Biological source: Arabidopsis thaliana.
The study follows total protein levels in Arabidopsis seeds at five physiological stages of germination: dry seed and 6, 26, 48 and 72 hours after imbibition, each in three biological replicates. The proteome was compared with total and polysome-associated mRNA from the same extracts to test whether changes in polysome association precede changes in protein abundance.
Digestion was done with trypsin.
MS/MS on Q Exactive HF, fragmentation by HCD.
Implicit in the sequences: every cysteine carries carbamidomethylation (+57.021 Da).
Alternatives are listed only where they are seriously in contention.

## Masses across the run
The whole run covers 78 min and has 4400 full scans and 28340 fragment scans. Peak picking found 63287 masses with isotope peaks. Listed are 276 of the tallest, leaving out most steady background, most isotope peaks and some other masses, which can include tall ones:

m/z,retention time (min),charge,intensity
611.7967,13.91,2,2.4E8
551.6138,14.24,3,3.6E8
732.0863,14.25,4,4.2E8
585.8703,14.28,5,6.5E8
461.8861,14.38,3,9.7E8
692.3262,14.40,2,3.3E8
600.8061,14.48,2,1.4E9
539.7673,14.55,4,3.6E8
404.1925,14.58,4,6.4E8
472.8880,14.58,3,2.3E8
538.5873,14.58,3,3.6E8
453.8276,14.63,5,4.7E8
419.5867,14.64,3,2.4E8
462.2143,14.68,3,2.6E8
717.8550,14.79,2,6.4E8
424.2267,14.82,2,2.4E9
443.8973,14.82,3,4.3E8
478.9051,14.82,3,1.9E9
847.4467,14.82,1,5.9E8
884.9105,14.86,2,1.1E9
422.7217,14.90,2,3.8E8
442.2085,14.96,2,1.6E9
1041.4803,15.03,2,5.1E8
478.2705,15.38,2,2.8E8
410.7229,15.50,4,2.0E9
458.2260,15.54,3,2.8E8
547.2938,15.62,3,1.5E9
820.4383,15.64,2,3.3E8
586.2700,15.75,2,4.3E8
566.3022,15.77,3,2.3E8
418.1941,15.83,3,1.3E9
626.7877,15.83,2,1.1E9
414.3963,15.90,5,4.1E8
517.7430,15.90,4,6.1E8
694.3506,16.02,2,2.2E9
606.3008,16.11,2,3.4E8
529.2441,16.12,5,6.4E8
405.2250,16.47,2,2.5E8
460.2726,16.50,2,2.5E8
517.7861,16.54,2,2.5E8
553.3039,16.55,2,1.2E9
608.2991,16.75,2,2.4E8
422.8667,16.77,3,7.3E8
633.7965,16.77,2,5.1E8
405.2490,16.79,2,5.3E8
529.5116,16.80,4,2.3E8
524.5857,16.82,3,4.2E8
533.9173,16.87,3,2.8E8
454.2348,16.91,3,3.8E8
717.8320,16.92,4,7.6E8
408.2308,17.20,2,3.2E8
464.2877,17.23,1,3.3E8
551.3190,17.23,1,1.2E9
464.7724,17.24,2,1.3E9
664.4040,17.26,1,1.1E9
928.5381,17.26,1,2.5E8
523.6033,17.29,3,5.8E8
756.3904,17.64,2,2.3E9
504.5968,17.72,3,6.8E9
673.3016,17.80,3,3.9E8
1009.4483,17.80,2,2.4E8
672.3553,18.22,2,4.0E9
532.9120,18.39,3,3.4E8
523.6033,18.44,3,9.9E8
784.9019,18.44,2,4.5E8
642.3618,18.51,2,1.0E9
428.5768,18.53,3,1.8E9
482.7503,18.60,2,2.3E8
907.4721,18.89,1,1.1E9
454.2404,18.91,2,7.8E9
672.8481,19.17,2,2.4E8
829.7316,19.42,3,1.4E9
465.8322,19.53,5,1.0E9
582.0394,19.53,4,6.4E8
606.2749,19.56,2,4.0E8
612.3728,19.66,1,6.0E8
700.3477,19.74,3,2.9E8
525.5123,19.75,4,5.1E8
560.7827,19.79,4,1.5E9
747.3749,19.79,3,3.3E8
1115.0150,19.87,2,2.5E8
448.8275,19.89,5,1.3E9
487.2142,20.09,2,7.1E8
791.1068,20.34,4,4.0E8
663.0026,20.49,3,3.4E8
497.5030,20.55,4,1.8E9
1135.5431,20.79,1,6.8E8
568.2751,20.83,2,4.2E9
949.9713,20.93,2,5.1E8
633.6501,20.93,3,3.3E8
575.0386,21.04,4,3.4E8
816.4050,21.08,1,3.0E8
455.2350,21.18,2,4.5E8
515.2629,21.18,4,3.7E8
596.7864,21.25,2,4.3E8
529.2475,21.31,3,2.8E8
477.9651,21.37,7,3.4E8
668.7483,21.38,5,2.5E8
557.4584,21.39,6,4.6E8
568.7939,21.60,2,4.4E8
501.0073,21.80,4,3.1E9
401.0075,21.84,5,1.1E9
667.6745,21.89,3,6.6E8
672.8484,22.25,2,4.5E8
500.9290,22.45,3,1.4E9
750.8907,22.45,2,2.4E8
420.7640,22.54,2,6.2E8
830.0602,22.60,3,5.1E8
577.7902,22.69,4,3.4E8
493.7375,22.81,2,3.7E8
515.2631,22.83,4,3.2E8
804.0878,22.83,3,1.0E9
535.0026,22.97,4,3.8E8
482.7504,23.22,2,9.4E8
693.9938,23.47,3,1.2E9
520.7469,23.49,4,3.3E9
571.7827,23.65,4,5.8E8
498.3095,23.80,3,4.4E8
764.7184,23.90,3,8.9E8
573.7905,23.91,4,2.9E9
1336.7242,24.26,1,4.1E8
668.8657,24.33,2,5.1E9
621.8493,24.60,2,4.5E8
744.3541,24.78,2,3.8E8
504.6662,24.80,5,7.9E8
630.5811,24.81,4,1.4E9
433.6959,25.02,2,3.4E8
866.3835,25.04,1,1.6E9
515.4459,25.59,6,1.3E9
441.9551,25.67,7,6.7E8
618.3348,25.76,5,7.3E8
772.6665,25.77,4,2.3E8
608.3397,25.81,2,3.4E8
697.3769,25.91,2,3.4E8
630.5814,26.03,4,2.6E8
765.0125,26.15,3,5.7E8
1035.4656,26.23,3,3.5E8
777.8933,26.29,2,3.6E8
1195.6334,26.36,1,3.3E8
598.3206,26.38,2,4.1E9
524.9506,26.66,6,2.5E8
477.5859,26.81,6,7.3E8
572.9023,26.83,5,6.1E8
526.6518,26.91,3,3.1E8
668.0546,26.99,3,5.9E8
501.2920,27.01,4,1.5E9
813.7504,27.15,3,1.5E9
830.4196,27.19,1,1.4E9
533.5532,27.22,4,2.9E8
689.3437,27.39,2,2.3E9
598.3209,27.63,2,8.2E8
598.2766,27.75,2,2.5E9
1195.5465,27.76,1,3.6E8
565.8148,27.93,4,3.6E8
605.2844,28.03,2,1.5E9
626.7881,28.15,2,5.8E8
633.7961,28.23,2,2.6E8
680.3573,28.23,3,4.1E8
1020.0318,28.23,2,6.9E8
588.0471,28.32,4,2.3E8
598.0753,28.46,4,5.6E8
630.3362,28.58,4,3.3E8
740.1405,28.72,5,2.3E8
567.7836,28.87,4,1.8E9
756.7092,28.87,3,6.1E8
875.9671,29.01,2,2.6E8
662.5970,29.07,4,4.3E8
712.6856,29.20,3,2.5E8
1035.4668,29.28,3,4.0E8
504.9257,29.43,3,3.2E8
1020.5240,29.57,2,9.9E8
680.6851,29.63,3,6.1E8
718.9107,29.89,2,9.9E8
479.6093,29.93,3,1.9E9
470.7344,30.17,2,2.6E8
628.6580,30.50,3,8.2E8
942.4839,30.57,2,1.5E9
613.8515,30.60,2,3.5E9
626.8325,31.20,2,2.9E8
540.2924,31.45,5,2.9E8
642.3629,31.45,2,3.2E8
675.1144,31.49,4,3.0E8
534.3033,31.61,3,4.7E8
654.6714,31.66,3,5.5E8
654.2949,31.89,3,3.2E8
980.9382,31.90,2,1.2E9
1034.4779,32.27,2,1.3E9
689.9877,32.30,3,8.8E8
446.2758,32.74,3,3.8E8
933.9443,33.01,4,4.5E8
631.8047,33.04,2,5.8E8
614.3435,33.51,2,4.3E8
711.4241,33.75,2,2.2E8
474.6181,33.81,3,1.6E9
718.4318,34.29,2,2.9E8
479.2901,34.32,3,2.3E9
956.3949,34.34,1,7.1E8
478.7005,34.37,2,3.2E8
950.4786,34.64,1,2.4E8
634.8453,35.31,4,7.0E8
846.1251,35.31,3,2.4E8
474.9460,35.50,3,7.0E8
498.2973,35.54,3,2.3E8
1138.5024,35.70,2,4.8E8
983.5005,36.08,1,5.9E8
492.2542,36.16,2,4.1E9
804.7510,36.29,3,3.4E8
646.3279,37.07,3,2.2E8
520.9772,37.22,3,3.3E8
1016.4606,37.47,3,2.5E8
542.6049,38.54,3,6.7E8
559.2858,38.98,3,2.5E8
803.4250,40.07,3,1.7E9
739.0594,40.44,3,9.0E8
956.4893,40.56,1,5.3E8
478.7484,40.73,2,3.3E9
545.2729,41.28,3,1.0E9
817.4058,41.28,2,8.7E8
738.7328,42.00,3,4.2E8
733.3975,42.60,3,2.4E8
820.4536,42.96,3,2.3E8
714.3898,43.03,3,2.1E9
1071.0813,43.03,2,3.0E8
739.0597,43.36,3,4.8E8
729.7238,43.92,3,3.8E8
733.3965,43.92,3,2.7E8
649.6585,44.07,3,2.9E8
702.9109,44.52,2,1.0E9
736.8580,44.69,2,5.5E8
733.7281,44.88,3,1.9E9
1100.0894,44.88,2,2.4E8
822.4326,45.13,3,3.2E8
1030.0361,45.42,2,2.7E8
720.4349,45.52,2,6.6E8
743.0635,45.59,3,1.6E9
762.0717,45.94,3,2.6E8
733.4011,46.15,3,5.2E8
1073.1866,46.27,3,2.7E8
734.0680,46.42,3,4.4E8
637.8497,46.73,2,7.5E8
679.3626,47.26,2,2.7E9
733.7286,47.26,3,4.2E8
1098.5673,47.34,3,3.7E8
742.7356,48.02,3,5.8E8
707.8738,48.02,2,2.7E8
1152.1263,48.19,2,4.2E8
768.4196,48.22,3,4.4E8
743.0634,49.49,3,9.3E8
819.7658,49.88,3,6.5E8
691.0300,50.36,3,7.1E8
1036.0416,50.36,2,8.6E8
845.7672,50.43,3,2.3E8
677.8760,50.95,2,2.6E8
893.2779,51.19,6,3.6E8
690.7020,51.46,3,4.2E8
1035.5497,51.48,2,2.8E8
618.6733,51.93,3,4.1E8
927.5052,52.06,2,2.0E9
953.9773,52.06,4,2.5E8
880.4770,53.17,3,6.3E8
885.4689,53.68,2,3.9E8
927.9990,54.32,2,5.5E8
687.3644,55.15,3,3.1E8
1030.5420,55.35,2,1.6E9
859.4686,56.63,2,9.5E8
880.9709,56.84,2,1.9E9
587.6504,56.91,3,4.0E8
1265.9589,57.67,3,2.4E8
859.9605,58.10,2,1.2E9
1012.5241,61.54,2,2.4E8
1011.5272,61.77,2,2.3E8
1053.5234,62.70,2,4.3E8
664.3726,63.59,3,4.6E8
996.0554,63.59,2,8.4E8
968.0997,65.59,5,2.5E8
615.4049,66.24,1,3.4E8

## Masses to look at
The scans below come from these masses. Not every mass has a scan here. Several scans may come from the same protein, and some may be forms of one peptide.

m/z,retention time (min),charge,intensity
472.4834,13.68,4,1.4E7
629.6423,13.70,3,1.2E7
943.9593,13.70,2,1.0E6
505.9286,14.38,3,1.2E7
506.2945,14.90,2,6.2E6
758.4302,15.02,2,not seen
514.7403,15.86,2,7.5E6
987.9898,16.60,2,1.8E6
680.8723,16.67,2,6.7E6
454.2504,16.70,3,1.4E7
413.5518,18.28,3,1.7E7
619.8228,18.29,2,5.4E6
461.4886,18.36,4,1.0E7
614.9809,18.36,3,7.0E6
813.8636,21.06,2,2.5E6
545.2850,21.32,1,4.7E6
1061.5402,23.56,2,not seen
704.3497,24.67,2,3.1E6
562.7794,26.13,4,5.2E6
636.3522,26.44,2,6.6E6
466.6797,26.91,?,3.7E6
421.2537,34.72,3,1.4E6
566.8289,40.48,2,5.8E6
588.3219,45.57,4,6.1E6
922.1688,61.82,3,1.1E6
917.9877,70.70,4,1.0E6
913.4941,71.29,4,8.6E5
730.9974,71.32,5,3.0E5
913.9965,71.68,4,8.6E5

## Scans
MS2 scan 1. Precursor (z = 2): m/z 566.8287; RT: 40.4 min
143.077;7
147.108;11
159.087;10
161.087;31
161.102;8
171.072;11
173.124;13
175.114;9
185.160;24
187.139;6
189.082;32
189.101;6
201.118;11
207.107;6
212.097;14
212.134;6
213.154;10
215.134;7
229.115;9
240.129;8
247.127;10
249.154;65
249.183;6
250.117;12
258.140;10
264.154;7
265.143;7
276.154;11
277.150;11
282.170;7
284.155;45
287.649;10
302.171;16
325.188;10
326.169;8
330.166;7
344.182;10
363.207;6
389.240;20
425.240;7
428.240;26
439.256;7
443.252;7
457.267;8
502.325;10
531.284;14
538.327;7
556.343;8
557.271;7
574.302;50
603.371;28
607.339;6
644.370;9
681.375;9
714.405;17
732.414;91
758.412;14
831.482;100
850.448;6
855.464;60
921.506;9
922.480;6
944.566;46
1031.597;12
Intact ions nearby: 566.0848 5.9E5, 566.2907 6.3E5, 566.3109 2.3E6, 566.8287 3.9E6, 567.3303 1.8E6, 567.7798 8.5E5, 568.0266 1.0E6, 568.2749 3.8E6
Candidate sequences:
  TSLVETLLEK 0.99
Explained peaks:
276.154	y2
389.240	y3
502.325	y4
603.371	y5
732.414	y6
831.482	y7
944.566	y8
1031.597	y9
302.171	b3
714.405	y6-H2O
326.169	ETL-H2O internal
330.166	VET internal
344.182	ETL internal
443.252	LVET internal
457.267	ETLL internal

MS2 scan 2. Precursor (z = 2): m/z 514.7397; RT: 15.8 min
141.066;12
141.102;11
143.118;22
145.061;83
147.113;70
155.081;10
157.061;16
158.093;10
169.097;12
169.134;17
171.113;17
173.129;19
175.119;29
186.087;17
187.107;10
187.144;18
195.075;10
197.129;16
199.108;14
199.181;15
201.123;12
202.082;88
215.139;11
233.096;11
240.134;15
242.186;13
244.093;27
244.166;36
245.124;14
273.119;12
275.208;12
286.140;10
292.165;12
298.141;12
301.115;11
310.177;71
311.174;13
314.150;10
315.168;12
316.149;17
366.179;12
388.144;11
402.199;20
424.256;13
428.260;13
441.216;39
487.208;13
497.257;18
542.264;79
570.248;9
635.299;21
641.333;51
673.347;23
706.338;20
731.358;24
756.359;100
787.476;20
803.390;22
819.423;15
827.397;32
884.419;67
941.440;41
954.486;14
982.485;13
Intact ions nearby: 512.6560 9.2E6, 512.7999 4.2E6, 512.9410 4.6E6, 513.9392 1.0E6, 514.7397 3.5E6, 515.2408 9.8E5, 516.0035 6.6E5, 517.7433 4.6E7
Candidate sequences:
  SGGADVTMYK 0.99
Explained peaks:
147.113	y1
310.177	y2
441.216	y3
542.264	y4
641.333	y5
756.359	y6
827.397	y7
884.419	y8
941.440	y9
145.061	b2
202.082	b3
273.119	b4
388.144	b5
292.165	y2-H2O
570.248	b7-H2O
245.124	a4
173.129	VT-CO internal
186.087	GGA internal
201.123	VT internal
233.096	TM internal
244.093	GAD internal
286.140	ADV internal
298.141	DVT-H2O internal
301.115	GGAD internal
316.149	DVT internal

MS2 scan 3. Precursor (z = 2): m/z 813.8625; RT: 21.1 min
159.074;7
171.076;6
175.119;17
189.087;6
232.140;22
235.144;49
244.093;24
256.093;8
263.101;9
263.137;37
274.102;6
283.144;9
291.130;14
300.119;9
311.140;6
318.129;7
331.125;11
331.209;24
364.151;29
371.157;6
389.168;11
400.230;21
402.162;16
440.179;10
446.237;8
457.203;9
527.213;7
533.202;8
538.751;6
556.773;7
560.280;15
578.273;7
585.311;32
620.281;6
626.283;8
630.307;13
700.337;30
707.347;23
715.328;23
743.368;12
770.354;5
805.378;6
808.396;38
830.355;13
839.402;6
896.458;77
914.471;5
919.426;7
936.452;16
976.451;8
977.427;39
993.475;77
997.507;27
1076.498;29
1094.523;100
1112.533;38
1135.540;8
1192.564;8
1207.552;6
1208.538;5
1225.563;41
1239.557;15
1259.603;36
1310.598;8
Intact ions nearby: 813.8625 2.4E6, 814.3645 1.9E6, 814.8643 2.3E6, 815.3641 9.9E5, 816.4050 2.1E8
Candidate sequences:
  ASDQMTGQTFNDVGR 0.99
Explained peaks:
175.119	y1
232.140	y2
331.209	y3
446.237	y4
560.280	y5
707.347	y6
808.396	y7
936.452	y8
993.475	y9
1094.523	y10
1225.563	y11
159.074	b2
274.102	b3
402.162	b4
533.202	b5
919.426	y8-NH3
976.451	y9-NH3
1207.552	y11-H2O
1208.538	y11-NH3
256.093	b3-H2O
244.093	DQ internal
331.125	SDQ internal

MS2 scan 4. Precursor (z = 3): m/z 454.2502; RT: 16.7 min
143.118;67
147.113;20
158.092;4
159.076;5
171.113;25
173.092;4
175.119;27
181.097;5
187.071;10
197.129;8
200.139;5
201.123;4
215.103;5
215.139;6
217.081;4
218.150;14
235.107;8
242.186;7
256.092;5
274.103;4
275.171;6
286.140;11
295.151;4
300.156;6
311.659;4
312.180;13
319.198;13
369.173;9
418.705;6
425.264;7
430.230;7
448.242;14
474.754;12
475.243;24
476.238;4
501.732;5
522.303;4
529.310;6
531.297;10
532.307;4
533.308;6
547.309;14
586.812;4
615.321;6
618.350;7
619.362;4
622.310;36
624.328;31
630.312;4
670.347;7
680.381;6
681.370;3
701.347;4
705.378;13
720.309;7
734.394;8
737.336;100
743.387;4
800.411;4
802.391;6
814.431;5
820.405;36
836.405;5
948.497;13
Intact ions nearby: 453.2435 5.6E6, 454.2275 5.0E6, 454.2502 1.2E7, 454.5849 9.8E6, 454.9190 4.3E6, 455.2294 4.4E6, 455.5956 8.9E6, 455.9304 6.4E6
Candidate sequences:
  LGELKDSAVETAK 0.99
Explained peaks:
147.113	y1
218.150	y2
319.198	y3
448.242	y4
547.309	y5
618.350	y6
705.378	y7
820.405	y8
948.497	y9
474.754	y9++
531.297	y10++
624.328	y12++
171.113	b2
300.156	b3
743.387	b7
814.431	b8
200.139	y2-H2O
201.123	y2-NH3
430.230	y4-H2O
802.391	y8-H2O
586.812	y11-H2O++
615.321	y12-H2O++
143.118	a2
159.076	SA internal
173.092	TA internal
187.071	GE internal
242.186	LK internal
256.092	DSA-H2O internal
274.103	DSA internal

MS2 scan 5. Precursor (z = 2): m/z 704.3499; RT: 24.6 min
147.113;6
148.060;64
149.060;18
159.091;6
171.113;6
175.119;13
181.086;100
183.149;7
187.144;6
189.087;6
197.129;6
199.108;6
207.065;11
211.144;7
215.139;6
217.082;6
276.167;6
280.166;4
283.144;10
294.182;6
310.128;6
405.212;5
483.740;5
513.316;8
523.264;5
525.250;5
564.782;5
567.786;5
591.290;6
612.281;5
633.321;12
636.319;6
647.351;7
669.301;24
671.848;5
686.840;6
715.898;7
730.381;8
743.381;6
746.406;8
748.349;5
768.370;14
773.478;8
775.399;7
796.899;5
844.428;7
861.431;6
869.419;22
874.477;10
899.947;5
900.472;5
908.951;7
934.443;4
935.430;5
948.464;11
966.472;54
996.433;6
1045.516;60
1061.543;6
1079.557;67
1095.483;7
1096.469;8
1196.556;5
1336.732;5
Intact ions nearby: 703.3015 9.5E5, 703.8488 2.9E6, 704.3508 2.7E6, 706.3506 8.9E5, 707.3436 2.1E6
Candidate sequences:
  LTM(+15.99)PSDIVEETR at M+1 0.99
Explained peaks:
175.119	y1
276.167	y2
405.212	y3
633.321	y5
746.406	y6
861.431	y7
948.464	y8
1045.516	y9
523.264	y9++
215.139	b2
197.129	b2-H2O
187.144	a2
671.848	p-CH4SO++

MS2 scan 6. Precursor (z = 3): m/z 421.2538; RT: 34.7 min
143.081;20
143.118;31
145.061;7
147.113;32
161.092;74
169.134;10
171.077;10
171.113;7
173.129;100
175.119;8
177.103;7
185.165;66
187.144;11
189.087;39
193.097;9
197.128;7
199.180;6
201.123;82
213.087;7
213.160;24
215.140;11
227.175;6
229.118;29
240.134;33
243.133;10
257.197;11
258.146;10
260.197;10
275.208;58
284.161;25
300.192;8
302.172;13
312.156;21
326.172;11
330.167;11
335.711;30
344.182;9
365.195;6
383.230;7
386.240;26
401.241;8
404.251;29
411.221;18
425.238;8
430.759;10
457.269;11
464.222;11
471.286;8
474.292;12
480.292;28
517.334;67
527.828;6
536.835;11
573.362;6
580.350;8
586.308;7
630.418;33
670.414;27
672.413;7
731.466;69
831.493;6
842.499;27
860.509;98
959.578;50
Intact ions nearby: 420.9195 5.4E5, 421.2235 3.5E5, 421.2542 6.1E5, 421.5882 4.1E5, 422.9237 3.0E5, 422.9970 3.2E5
Candidate sequences:
  TSLVETLLEKK at M+1 0.99
Explained peaks:
147.113	y1
275.208	y2
404.251	y3
517.334	y4
630.418	y5
731.466	y6
860.509	y7
430.759	y7++
959.578	y8
480.292	y8++
536.835	y9++
580.350	y10++
189.087	b2
302.172	b3
401.241	b4
257.197	y2-H2O
386.240	y3-H2O
842.499	y7-H2O
471.286	y8-H2O++
527.828	y9-H2O++
171.077	b2-H2O
284.161	b3-H2O
383.230	b4-H2O
161.092	a2
173.129	SL-CO internal
185.165	LV-CO internal
187.144	TL-CO internal
197.128	TL-H2O internal
199.180	LL-CO internal
201.123	SL internal
213.160	LV internal
215.140	TL internal
227.175	LL internal
229.118	VE internal
240.134	EK-H2O internal
243.133	LE internal
258.146	EK internal
300.192	SLV internal
312.156	VET-H2O internal
326.172	ETL-H2O internal
330.167	VET internal
344.182	ETL internal
457.269	ETLL internal

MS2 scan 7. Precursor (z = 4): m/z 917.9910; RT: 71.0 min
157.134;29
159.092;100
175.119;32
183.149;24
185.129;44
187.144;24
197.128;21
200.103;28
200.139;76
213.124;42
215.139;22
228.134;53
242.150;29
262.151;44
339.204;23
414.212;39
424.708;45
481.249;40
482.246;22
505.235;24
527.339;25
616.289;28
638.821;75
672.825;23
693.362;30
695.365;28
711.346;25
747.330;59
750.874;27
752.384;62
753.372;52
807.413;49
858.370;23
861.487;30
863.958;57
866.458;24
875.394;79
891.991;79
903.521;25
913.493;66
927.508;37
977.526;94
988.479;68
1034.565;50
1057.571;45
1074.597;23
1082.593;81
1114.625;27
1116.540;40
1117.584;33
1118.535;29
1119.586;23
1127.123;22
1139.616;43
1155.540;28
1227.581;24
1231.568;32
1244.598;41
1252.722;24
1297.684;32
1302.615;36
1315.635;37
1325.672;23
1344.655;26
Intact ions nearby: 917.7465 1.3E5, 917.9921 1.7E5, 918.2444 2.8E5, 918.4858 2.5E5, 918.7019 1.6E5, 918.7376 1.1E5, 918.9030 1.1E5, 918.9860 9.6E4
Candidate sequences:
  HAM(+15.99)EIIHLLSDLNPIQVIIDAIVNSGPREDATR at M+2 0.90
Explained peaks:
175.119	y1
988.479	y9
693.362	y13++
750.874	y14++
807.413	y15++
863.958	y16++
913.493	y17++
977.526	y18++
1082.593	y20++
1139.616	y21++
711.346	b6
424.708	b7++
481.249	b8++
638.821	b11++
695.365	b12++
752.384	b13++
339.204	PIQ internal

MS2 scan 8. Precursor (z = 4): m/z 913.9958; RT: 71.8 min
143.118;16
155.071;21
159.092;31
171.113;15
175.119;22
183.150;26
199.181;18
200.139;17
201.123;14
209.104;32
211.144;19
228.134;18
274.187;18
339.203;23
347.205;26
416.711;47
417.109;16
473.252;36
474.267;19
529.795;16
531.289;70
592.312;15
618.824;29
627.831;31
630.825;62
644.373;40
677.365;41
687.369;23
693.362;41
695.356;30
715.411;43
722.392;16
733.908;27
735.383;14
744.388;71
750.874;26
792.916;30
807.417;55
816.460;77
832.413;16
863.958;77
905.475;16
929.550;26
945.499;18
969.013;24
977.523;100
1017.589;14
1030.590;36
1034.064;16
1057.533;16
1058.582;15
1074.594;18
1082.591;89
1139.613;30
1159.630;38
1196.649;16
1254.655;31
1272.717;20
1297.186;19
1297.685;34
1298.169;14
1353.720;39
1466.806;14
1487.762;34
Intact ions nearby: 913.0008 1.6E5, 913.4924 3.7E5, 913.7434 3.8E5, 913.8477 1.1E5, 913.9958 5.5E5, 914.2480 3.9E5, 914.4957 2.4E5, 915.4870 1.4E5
Candidate sequences:
  HAMEIIHLLSDLNPIQVIIDAIVNSGPREDATR at M+2 0.99
Explained peaks:
175.119	y1
347.205	y3
693.362	y13++
750.874	y14++
807.417	y15++
863.958	y16++
977.523	y18++
1034.064	y19++
1082.591	y20++
1139.613	y21++
1297.186	y24++
1353.720	y25++
209.104	b2
695.356	b6
832.413	b7
416.711	b7++
945.499	b8
473.252	b8++
1058.582	b9
529.795	b9++
630.825	b11++
687.369	b12++
1487.762	b13
744.388	b13++
792.916	b14++
969.013	y18-NH3++
735.383	b13-H2O++
1030.590	a9
183.150	PI-CO internal
200.139	LN-CO internal
201.123	LS internal
211.144	PI internal
228.134	LN internal
339.203	PIQ internal
1297.685	y24++ iso1

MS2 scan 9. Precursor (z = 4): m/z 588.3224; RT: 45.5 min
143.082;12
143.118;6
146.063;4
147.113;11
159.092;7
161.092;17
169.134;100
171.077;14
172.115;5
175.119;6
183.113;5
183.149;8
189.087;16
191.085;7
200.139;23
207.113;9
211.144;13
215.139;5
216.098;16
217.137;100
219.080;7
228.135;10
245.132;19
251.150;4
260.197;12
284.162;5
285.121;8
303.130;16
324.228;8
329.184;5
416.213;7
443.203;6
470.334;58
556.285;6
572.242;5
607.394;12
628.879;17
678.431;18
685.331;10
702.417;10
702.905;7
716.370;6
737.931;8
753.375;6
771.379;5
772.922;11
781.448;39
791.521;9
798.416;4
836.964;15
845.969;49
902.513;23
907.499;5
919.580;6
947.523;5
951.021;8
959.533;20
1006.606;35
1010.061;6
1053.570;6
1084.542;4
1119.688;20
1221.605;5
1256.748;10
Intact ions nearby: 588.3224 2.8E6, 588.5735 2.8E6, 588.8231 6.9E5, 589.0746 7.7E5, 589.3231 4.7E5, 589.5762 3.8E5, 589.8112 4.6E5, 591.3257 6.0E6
Candidate sequences:
  IMSTNLESAFHLSQIAHPLLK 0.99
Explained peaks:
147.113	y1
260.197	y2
470.334	y4
607.394	y5
678.431	y6
791.521	y7
919.580	y8
1006.606	y9
1119.688	y10
1256.748	y11
628.879	y11++
702.417	y12++
737.931	y13++
781.448	y14++
845.969	y15++
902.513	y16++
959.533	y17++
1010.061	y18++
1053.570	y19++
245.132	b2
836.964	y15-H2O++
951.021	y17-NH3++
771.379	b7-H2O
217.137	a2
161.092	ST-CO internal
171.077	ST-H2O internal
183.149	PL-CO internal
189.087	ST internal
191.085	MS-CO internal
200.139	NL-CO internal
211.144	PL internal
216.098	TN internal
219.080	MS internal
228.135	NL internal
251.150	HL internal
285.121	STN-H2O internal
303.130	STN internal
324.228	PLL internal
329.184	TNL internal
416.213	STNL internal
443.203	SAFH internal

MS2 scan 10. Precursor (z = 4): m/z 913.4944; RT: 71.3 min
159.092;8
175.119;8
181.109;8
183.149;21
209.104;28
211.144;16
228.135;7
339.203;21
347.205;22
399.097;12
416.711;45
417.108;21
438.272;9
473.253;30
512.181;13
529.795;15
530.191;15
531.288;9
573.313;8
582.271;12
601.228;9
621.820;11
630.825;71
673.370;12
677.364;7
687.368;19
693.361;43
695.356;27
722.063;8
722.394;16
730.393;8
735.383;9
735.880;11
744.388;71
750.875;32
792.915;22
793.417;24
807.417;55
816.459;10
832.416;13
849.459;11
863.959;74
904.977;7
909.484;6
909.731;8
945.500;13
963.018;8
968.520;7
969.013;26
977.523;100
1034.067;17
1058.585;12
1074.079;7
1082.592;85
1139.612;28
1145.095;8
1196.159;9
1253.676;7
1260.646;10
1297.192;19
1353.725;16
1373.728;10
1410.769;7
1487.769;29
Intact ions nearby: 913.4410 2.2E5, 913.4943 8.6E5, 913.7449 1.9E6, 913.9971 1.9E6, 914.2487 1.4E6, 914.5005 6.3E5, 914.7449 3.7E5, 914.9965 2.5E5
Candidate sequences:
  HAMEIIHLLSDLNPIQVIIDAIVNSGPREDATR 0.99
Explained peaks:
175.119	y1
347.205	y3
693.361	y13++
750.875	y14++
807.417	y15++
863.959	y16++
977.523	y18++
1034.067	y19++
1082.592	y20++
722.063	y20+++
1139.612	y21++
1196.159	y22++
1253.676	y23++
1297.192	y24++
1353.725	y25++
209.104	b2
582.271	b5
695.356	b6
832.416	b7
416.711	b7++
945.500	b8
473.253	b8++
1058.585	b9
529.795	b9++
573.313	b10++
1260.646	b11
630.825	b11++
1373.728	b12
687.368	b12++
1487.769	b13
744.388	b13++
792.915	b14++
849.459	b15++
963.018	b17++
968.520	y18-H2O++
969.013	y18-NH3++
1074.079	y20-NH3++
621.820	b11-H2O++
735.383	b13-H2O++
735.880	b13-NH3++
904.977	b16-NH3++
181.109	a2
183.149	PI-CO internal
211.144	PI internal
228.135	LN internal
339.203	PIQ internal
438.272	LNPI internal
722.394	y20+++ iso1
793.417	b14++ iso1

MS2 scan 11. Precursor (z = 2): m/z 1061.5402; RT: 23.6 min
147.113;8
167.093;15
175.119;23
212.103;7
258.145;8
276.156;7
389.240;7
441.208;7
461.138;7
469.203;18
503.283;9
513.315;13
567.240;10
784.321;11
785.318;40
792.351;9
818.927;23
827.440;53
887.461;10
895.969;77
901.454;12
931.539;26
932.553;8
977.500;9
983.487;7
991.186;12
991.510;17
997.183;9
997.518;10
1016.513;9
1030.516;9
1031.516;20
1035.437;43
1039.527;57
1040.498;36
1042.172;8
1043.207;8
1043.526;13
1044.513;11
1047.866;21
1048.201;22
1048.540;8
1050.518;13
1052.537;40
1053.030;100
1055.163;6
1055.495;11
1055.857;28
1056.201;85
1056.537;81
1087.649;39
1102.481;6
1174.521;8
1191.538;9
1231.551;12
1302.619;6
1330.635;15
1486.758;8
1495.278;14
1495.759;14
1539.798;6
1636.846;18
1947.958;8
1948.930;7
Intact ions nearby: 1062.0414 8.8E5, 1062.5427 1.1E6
Candidate sequences:
  TTEHPPEQDRPGVIGSVFR 0.90
Explained peaks:
175.119	y1
931.539	y9
1087.649	y10
827.440	y15++
895.969	y16++
469.203	b4
792.351	b7
1035.437	b9
1191.538	b10
1947.958	b18
1539.798	y14-NH3
1636.846	y15-NH3
818.927	y15-NH3++
887.461	y16-NH3++
1174.521	b10-NH3
441.208	a4
1052.537	p-H2O++
1053.030	p-NH3++
258.145	IGS internal
567.240	PPEQD internal

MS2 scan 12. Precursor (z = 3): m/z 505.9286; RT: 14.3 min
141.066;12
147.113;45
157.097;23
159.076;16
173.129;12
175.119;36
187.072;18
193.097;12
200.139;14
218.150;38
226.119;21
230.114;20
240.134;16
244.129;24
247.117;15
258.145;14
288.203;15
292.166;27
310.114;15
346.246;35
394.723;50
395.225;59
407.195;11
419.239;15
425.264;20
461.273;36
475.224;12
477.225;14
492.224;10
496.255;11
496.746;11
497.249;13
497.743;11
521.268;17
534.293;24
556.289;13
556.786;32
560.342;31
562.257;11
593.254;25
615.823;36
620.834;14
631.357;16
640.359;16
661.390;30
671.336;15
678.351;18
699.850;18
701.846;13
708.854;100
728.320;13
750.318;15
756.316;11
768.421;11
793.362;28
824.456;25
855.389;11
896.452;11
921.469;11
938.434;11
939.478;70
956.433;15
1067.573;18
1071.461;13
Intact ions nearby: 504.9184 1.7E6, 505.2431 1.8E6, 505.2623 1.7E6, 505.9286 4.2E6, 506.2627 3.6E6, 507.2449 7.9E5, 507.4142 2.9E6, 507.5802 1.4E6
Candidate sequences:
  VGEYKDYTVDKAK 0.99
Explained peaks:
147.113	y1
218.150	y2
346.246	y3
461.273	y4
560.342	y5
661.390	y6
824.456	y7
939.478	y8
1067.573	y9
534.293	y9++
615.823	y10++
708.854	y12++
157.097	b2
855.389	b7
956.433	b8
200.139	y2-H2O
921.469	y8-H2O
671.336	y11-H2O++
699.850	y12-H2O++
938.434	b8-H2O
258.145	a3
159.076	GE-CO internal
187.072	GE internal
244.129	KD internal
292.166	YK internal
407.195	YKD internal

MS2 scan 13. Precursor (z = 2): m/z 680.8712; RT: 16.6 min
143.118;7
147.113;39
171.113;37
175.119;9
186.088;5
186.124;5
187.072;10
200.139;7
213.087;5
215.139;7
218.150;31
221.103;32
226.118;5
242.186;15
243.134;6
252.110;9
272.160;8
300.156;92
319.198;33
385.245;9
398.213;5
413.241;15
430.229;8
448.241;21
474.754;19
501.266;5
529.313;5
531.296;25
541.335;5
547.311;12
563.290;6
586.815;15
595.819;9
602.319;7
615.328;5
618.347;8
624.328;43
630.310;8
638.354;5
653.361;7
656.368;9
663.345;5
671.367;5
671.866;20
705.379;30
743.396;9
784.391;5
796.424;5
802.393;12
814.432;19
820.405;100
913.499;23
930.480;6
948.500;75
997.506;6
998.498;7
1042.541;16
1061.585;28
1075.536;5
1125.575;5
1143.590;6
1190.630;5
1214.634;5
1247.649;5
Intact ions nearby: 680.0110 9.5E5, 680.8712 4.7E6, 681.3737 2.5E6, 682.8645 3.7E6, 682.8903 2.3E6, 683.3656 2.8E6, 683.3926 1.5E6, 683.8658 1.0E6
The same neutral mass as scan 4, at another charge and at about the same time. Recurring here: scan 4's y5, y6, y7, y8, y9, y9++, y10++ and y12++.
Candidate sequences:
  LGELKDSAVETAK 0.99
Explained peaks:
147.113	y1
218.150	y2
319.198	y3
448.241	y4
547.311	y5
618.347	y6
705.379	y7
820.405	y8
948.500	y9
474.754	y9++
1061.585	y10
531.296	y10++
1190.630	y11
595.819	y11++
1247.649	y12
624.328	y12++
171.113	b2
300.156	b3
413.241	b4
541.335	b5
656.368	b6
743.396	b7
814.432	b8
913.499	b9
1042.541	b10
1143.590	b11
1214.634	b12
200.139	y2-H2O
430.229	y4-H2O
802.393	y8-H2O
586.815	y11-H2O++
615.328	y12-H2O++
638.354	b6-H2O
796.424	b8-H2O
1125.575	b11-H2O
563.290	b11-H2O++
143.118	a2
272.160	a3
385.245	a4
671.866	p-H2O++
187.072	GE internal
215.139	EL-CO internal
242.186	LK internal
243.134	EL internal

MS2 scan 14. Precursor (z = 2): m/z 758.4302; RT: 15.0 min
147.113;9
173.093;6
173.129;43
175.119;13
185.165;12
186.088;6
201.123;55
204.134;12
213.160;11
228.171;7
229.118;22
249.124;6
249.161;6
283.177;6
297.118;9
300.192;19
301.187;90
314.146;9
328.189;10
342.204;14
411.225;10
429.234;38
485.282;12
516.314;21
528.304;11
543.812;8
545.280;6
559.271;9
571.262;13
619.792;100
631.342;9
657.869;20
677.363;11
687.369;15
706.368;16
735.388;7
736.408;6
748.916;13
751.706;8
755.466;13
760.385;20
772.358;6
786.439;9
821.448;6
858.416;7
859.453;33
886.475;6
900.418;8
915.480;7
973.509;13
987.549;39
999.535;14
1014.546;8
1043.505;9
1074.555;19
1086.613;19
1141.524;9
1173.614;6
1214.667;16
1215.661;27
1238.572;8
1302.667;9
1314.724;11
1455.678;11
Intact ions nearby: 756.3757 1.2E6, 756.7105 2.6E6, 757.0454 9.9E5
Candidate sequences:
  TVVEVKVEDSKPGK at M+1 0.99
Explained peaks:
147.113	y1
204.134	y2
301.187	y3
516.314	y5
631.342	y6
760.385	y7
859.453	y8
987.549	y9
1086.613	y10
543.812	y10++
1215.661	y11
1314.724	y12
657.869	y12++
201.123	b2
300.192	b3
429.234	b4
528.304	b5
755.466	b7
999.535	b9
1214.667	b11
283.177	y3-H2O
411.225	b4-H2O
173.129	a2
748.916	p-H2O++
228.171	VK internal
229.118	VE internal
328.189	VVE internal

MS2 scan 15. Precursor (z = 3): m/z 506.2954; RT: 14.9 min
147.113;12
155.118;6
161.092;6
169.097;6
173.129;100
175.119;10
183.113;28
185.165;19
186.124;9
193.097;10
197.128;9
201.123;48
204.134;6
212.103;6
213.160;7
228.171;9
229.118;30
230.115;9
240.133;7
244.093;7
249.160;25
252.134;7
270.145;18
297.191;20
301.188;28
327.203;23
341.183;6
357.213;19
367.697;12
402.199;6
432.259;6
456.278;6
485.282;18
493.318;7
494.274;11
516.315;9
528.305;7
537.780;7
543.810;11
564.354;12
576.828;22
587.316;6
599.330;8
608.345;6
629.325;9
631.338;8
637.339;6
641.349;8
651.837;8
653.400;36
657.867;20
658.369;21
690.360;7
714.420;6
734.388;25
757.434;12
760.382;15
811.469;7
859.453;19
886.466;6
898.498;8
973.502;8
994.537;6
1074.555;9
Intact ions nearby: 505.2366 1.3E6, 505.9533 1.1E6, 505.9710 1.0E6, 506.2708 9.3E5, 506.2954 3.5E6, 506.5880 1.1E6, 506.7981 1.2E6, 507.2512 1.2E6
Candidate sequences:
  TVVEVKVEDSKPGK at M+2 0.90
Explained peaks:
147.113	y1
204.134	y2
301.188	y3
516.315	y5
631.338	y6
760.382	y7
859.453	y8
494.274	y9++
543.810	y10++
657.867	y12++
201.123	b2
528.305	b5
186.124	y2-H2O
183.113	b2-H2O
173.129	a2
357.213	EVK internal
456.278	VEVK internal
658.369	y12++ iso1

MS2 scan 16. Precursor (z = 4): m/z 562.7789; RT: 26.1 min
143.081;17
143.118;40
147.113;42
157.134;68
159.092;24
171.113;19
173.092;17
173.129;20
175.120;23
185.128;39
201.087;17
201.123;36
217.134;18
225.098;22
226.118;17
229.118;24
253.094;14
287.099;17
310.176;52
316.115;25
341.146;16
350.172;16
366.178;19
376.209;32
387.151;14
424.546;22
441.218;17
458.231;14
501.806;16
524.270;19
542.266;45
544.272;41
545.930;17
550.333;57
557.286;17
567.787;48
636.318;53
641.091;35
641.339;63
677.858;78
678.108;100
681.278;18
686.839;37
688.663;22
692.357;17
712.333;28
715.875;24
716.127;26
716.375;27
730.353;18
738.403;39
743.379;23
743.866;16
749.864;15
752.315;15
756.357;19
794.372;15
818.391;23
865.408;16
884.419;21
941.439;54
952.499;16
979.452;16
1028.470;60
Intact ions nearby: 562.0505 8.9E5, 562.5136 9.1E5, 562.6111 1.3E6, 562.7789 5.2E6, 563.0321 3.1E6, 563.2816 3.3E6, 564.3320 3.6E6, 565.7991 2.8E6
Compared with scan 2, this peptide measures about 1219.62 Da heavier. Shared peaks include that scan's y1, y2, y3, y4, y5, y6, y8 and y9.
Candidate sequences:
  LAAEDLHDINKSGGADVTMYK 0.99
Explained peaks:
147.113	y1
310.176	y2
441.218	y3
542.266	y4
641.339	y5
756.357	y6
884.419	y8
941.439	y9
1028.470	y10
692.357	y13++
749.864	y14++
818.391	y15++
545.930	y15+++
688.663	y19+++
712.333	y20+++
185.128	b2
865.408	b8
157.134	a2
316.115	AED internal
366.178	DLH internal
387.151	AAED internal

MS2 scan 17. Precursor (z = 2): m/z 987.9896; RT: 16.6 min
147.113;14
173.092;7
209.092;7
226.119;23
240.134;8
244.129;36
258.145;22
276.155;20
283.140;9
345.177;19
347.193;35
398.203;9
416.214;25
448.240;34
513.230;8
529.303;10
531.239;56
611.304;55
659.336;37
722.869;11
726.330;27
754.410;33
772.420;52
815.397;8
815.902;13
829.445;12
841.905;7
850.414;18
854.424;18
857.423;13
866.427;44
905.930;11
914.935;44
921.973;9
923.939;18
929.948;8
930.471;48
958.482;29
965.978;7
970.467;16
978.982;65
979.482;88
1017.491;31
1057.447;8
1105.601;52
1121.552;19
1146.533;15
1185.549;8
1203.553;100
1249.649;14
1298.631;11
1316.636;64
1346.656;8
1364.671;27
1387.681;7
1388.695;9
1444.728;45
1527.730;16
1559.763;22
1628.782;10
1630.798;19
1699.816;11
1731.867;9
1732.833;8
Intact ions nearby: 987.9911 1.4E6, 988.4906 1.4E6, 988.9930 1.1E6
Candidate sequences:
  DYTVDKAVEARDYTAEK at M+1 0.75
Explained peaks:
147.113	y1
276.155	y2
347.193	y3
448.240	y4
611.304	y5
726.330	y6
258.145	y2-H2O

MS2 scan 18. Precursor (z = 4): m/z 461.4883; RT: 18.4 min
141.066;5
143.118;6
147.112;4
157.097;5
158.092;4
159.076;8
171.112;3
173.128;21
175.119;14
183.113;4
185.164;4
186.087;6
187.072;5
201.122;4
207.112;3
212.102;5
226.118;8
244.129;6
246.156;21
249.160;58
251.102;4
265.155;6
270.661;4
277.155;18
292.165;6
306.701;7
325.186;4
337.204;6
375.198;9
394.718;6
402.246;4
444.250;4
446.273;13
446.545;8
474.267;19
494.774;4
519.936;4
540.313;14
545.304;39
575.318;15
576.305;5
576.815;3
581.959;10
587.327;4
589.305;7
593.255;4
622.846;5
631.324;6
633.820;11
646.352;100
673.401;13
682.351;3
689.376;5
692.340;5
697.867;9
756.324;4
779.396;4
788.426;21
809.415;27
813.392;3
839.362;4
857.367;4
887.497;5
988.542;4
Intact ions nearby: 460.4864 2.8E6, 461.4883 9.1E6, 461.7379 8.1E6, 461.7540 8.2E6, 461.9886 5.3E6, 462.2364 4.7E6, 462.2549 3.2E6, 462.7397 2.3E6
Candidate sequences:
  VGEYKDYTVDKAVEAR 0.99
Explained peaks:
175.119	y1
246.156	y2
375.198	y3
474.267	y4
545.304	y5
673.401	y6
337.204	y6++
788.426	y7
394.718	y7++
887.497	y8
444.250	y8++
988.542	y9
494.774	y9++
576.305	y10++
633.820	y11++
697.867	y12++
779.396	y13++
519.936	y13+++
581.959	y15+++
157.097	b2
158.092	y1-NH3
Probable co-eluting peptide: LYAESLAR (2+), giving b2 277.155, y4 446.273, y5 575.318, y6 646.352, y7 809.415

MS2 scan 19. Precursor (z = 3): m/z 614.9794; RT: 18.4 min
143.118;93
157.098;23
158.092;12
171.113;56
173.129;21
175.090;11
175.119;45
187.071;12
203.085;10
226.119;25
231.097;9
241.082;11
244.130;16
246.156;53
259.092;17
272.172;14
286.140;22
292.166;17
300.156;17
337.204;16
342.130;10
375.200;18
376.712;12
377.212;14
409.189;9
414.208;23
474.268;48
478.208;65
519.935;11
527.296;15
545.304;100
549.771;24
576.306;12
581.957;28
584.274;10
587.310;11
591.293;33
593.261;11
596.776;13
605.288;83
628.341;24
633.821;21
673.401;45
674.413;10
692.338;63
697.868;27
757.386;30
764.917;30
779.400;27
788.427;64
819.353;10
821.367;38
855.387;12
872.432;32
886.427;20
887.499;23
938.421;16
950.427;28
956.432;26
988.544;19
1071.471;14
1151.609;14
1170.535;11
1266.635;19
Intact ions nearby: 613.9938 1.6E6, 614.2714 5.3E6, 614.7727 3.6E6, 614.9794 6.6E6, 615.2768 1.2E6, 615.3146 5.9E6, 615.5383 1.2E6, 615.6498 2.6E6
The same neutral mass as scan 18, in a different charge state and at about the same time. Recurring here: scan 18's y8, y9, y10++, y11++, y12++, y13++, y13+++ and y15+++.
Candidate sequences:
  VGEYKDYTVDKAVEAR 0.99
Explained peaks:
175.119	y1
246.156	y2
375.200	y3
474.268	y4
545.304	y5
673.401	y6
337.204	y6++
788.427	y7
887.499	y8
988.544	y9
1151.609	y10
576.306	y10++
1266.635	y11
633.821	y11++
697.868	y12++
779.400	y13++
519.935	y13+++
872.432	y15++
581.957	y15+++
157.098	b2
286.140	b3
855.387	b7
956.432	b8
1170.535	b10
158.092	y1-NH3
527.296	y5-H2O
938.421	b8-H2O
143.118	AV-CO internal
171.113	AV internal
187.071	GE internal
244.130	KD internal
292.166	YK internal
300.156	AVE internal

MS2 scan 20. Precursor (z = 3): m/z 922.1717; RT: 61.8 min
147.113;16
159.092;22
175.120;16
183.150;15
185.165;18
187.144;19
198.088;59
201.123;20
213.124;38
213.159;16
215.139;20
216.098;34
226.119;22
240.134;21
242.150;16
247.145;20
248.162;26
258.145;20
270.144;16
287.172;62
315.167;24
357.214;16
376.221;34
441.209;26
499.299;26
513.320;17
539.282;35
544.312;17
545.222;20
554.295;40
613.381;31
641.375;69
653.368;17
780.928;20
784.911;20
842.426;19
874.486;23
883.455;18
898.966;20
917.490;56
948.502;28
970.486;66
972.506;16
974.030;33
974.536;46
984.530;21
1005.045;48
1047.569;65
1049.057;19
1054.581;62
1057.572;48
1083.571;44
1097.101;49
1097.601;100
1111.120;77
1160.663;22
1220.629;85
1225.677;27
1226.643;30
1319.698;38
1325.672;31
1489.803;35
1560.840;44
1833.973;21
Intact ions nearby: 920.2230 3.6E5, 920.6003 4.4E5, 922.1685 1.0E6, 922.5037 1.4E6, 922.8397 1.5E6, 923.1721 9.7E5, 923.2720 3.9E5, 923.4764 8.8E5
Candidate sequences:
  ASGVGSIVFISSVAGLVHLSSGSIYGATK 0.99
Explained peaks:
147.113	y1
248.162	y2
376.221	y4
539.282	y5
270.144	y5++
883.455	y9
970.486	y10
1083.571	y11
1220.629	y12
1319.698	y13
1489.803	y15
1560.840	y16
780.928	y16++
1833.973	y19
917.490	y19++
974.030	y20++
1047.569	y21++
1097.101	y22++
1225.677	y25++
216.098	b3
315.167	b4
198.088	b3-H2O
441.209	b6-H2O
554.295	b7-H2O
653.368	b8-H2O
287.172	a4
185.165	IV-CO internal
201.123	SI internal
213.159	IV internal
240.134	GSI-H2O internal
242.150	AGL internal
247.145	VF internal
258.145	GSI internal
357.214	VGSI internal
974.536	y20++ iso1
1097.601	y22++ iso1

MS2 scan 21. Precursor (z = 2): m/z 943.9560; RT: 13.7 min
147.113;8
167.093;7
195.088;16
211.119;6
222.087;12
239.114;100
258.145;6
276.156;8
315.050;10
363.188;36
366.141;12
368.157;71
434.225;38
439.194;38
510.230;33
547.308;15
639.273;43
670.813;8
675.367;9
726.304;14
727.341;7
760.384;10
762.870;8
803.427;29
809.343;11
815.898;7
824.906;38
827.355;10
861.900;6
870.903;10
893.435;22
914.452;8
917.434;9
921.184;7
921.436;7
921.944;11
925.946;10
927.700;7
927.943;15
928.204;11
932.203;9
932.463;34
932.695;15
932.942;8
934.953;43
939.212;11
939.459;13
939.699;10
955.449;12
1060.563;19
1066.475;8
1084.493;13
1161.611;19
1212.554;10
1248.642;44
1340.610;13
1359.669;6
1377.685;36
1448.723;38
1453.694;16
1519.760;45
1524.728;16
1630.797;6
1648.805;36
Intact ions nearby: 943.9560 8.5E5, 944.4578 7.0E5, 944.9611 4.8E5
Candidate sequences:
  THEAAESTKEGAQIASEK 0.99
Explained peaks:
147.113	y1
276.156	y2
363.188	y3
434.225	y4
547.308	y5
675.367	y6
803.427	y8
932.463	y9
1060.563	y10
1161.611	y11
1248.642	y12
1377.685	y13
1448.723	y14
1519.760	y15
760.384	y15++
1648.805	y16
824.906	y16++
893.435	y17++
239.114	b2
368.157	b3
439.194	b4
510.230	b5
639.273	b6
726.304	b7
827.355	b8
955.449	b9
1084.493	b10
1212.554	b12
1340.610	b13
670.813	b13++
1453.694	b14
1524.728	b15
762.870	b15++
870.903	b17++
258.145	y2-H2O
914.452	y9-H2O
1359.669	y13-H2O
1630.797	y16-H2O
815.898	y16-H2O++
809.343	b8-H2O
1066.475	b10-H2O
861.900	b17-H2O++
211.119	a2
934.953	p-H2O++

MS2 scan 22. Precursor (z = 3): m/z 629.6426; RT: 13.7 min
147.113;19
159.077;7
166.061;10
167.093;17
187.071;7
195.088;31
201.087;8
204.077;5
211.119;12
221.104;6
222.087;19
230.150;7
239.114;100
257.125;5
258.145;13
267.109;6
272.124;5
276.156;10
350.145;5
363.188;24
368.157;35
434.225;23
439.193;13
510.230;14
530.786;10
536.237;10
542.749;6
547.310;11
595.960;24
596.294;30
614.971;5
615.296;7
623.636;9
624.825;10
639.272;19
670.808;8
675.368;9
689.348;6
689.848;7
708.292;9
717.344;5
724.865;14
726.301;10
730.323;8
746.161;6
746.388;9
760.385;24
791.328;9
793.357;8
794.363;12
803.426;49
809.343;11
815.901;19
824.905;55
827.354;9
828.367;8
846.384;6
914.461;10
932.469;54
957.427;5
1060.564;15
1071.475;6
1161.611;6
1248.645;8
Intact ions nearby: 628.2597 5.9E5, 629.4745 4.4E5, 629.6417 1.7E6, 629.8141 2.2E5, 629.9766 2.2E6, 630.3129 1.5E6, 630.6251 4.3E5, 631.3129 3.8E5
Same neutral mass as scan 21, in a different charge state and at about the same time. Shared peaks include that scan's y6, y8, y9, y10, y11, y12, y15++ and y16++.
Candidate sequences:
  THEAAESTKEGAQIASEK 0.99
Explained peaks:
147.113	y1
276.156	y2
363.188	y3
434.225	y4
547.310	y5
675.368	y6
803.426	y8
932.469	y9
1060.564	y10
530.786	y10++
1161.611	y11
1248.645	y12
624.825	y12++
689.348	y13++
724.865	y14++
760.385	y15++
824.905	y16++
595.960	y17+++
239.114	b2
368.157	b3
439.193	b4
510.230	b5
639.272	b6
726.301	b7
827.354	b8
542.749	b10++
670.808	b13++
258.145	y2-H2O
914.461	y9-H2O
815.901	y16-H2O++
221.104	b2-H2O
350.145	b3-H2O
708.292	b7-H2O
809.343	b8-H2O
211.119	a2
623.636	p-H2O+++
159.077	AS internal
187.071	EG internal
201.087	EA internal
230.150	TK internal
257.125	GAQ internal
267.109	HE internal
272.124	EAA internal
596.294	y17+++ iso1
689.848	y13++ iso1

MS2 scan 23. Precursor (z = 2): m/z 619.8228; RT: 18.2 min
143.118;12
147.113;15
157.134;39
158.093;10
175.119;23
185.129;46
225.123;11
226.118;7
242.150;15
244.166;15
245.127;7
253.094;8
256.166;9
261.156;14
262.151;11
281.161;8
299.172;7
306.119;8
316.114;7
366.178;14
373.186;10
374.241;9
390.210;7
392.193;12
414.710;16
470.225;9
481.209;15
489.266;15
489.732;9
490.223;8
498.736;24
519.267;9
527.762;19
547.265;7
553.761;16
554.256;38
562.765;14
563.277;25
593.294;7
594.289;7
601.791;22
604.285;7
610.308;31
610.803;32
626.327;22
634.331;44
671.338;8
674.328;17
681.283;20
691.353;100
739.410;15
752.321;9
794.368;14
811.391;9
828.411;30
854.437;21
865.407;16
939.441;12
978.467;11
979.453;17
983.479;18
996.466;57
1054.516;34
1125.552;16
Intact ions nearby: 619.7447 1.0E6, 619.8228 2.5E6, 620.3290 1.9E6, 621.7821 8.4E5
Compared with scan 16, this peptide measures about 1009.46 Da lighter. Shared peaks include that scan's b2, b8 and y1.
Candidate sequences:
  LAAEDLHDINK 0.99
Explained peaks:
147.113	y1
261.156	y2
374.241	y3
489.266	y4
626.327	y5
739.410	y6
854.437	y7
983.479	y8
1054.516	y9
527.762	y9++
1125.552	y10
563.277	y10++
185.129	b2
256.166	b3
865.407	b8
157.134	a2
316.114	AED internal
366.178	DLH internal

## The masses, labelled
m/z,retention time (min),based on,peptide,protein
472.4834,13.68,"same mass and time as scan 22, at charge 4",THEAAESTKEGAQIASEK,ECP63
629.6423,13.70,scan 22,THEAAESTKEGAQIASEK,ECP63
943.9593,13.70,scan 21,THEAAESTKEGAQIASEK,ECP63
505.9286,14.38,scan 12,VGEYKDYTVDKAK,ECP63
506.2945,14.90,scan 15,TVVEVKVEDSKPGK at M+2,ECP63
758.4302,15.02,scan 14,TVVEVKVEDSKPGK at M+1,ECP63
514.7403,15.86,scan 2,SGGADVTMYK,ECP63
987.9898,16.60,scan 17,DYTVDKAVEARDYTAEK at M+1 (uncertain),"ECP63, if the peptide is right"
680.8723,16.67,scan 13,LGELKDSAVETAK,ECP63
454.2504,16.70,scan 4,LGELKDSAVETAK,ECP63
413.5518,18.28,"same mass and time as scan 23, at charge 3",LAAEDLHDINK,ECP63
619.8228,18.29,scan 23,LAAEDLHDINK,ECP63
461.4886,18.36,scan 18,VGEYKDYTVDKAVEAR,ECP63
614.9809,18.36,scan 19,VGEYKDYTVDKAVEAR,ECP63
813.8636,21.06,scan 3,ASDQMTGQTFNDVGR,ECP63
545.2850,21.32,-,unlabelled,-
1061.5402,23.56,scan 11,TTEHPPEQDRPGVIGSVFR,ECP63
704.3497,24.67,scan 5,LTM(+15.99)PSDIVEETR at M+1,ECP63
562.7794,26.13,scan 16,LAAEDLHDINKSGGADVTMYK,ECP63
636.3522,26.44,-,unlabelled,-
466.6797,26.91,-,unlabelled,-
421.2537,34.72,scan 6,TSLVETLLEKK at M+1,At5g06060
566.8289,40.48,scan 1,TSLVETLLEK,At5g06060
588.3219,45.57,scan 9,IMSTNLESAFHLSQIAHPLLK,At5g06060
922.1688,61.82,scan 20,ASGVGSIVFISSVAGLVHLSSGSIYGATK,At5g06060
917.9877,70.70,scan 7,HAM(+15.99)EIIHLLSDLNPIQVIIDAIVNSGPREDATR at M+2,RPS5B (or a close relative)
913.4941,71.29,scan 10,HAMEIIHLLSDLNPIQVIIDAIVNSGPREDATR,RPS5B (or a close relative)
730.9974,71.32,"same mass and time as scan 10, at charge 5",HAMEIIHLLSDLNPIQVIIDAIVNSGPREDATR,RPS5B (or a close relative)
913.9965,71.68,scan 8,HAMEIIHLLSDLNPIQVIIDAIVNSGPREDATR at M+2,RPS5B (or a close relative)

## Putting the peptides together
- Scans 1, 6, 9 and 20: 4 peptides of Tropinone reductase homolog At5g06060 (At5g06060, Q9LHT0). These scans cover residues 116-165 and 196-206 of its 264 residues.
- Scans 2, 3, 4, 5, 11, 12, 13, 14, 15, 16, 18, 19, 21, 22 and 23: 11 peptides of Late embryogenesis abundant protein ECP63 (ECP63, Q9SKP0). These scans cover residues 17-37, 42-60, 77-94, 117-129, 205-220, 260-272, 380-391, 402-415 and 422-436 of its 448 residues. Scan 17 may belong here too.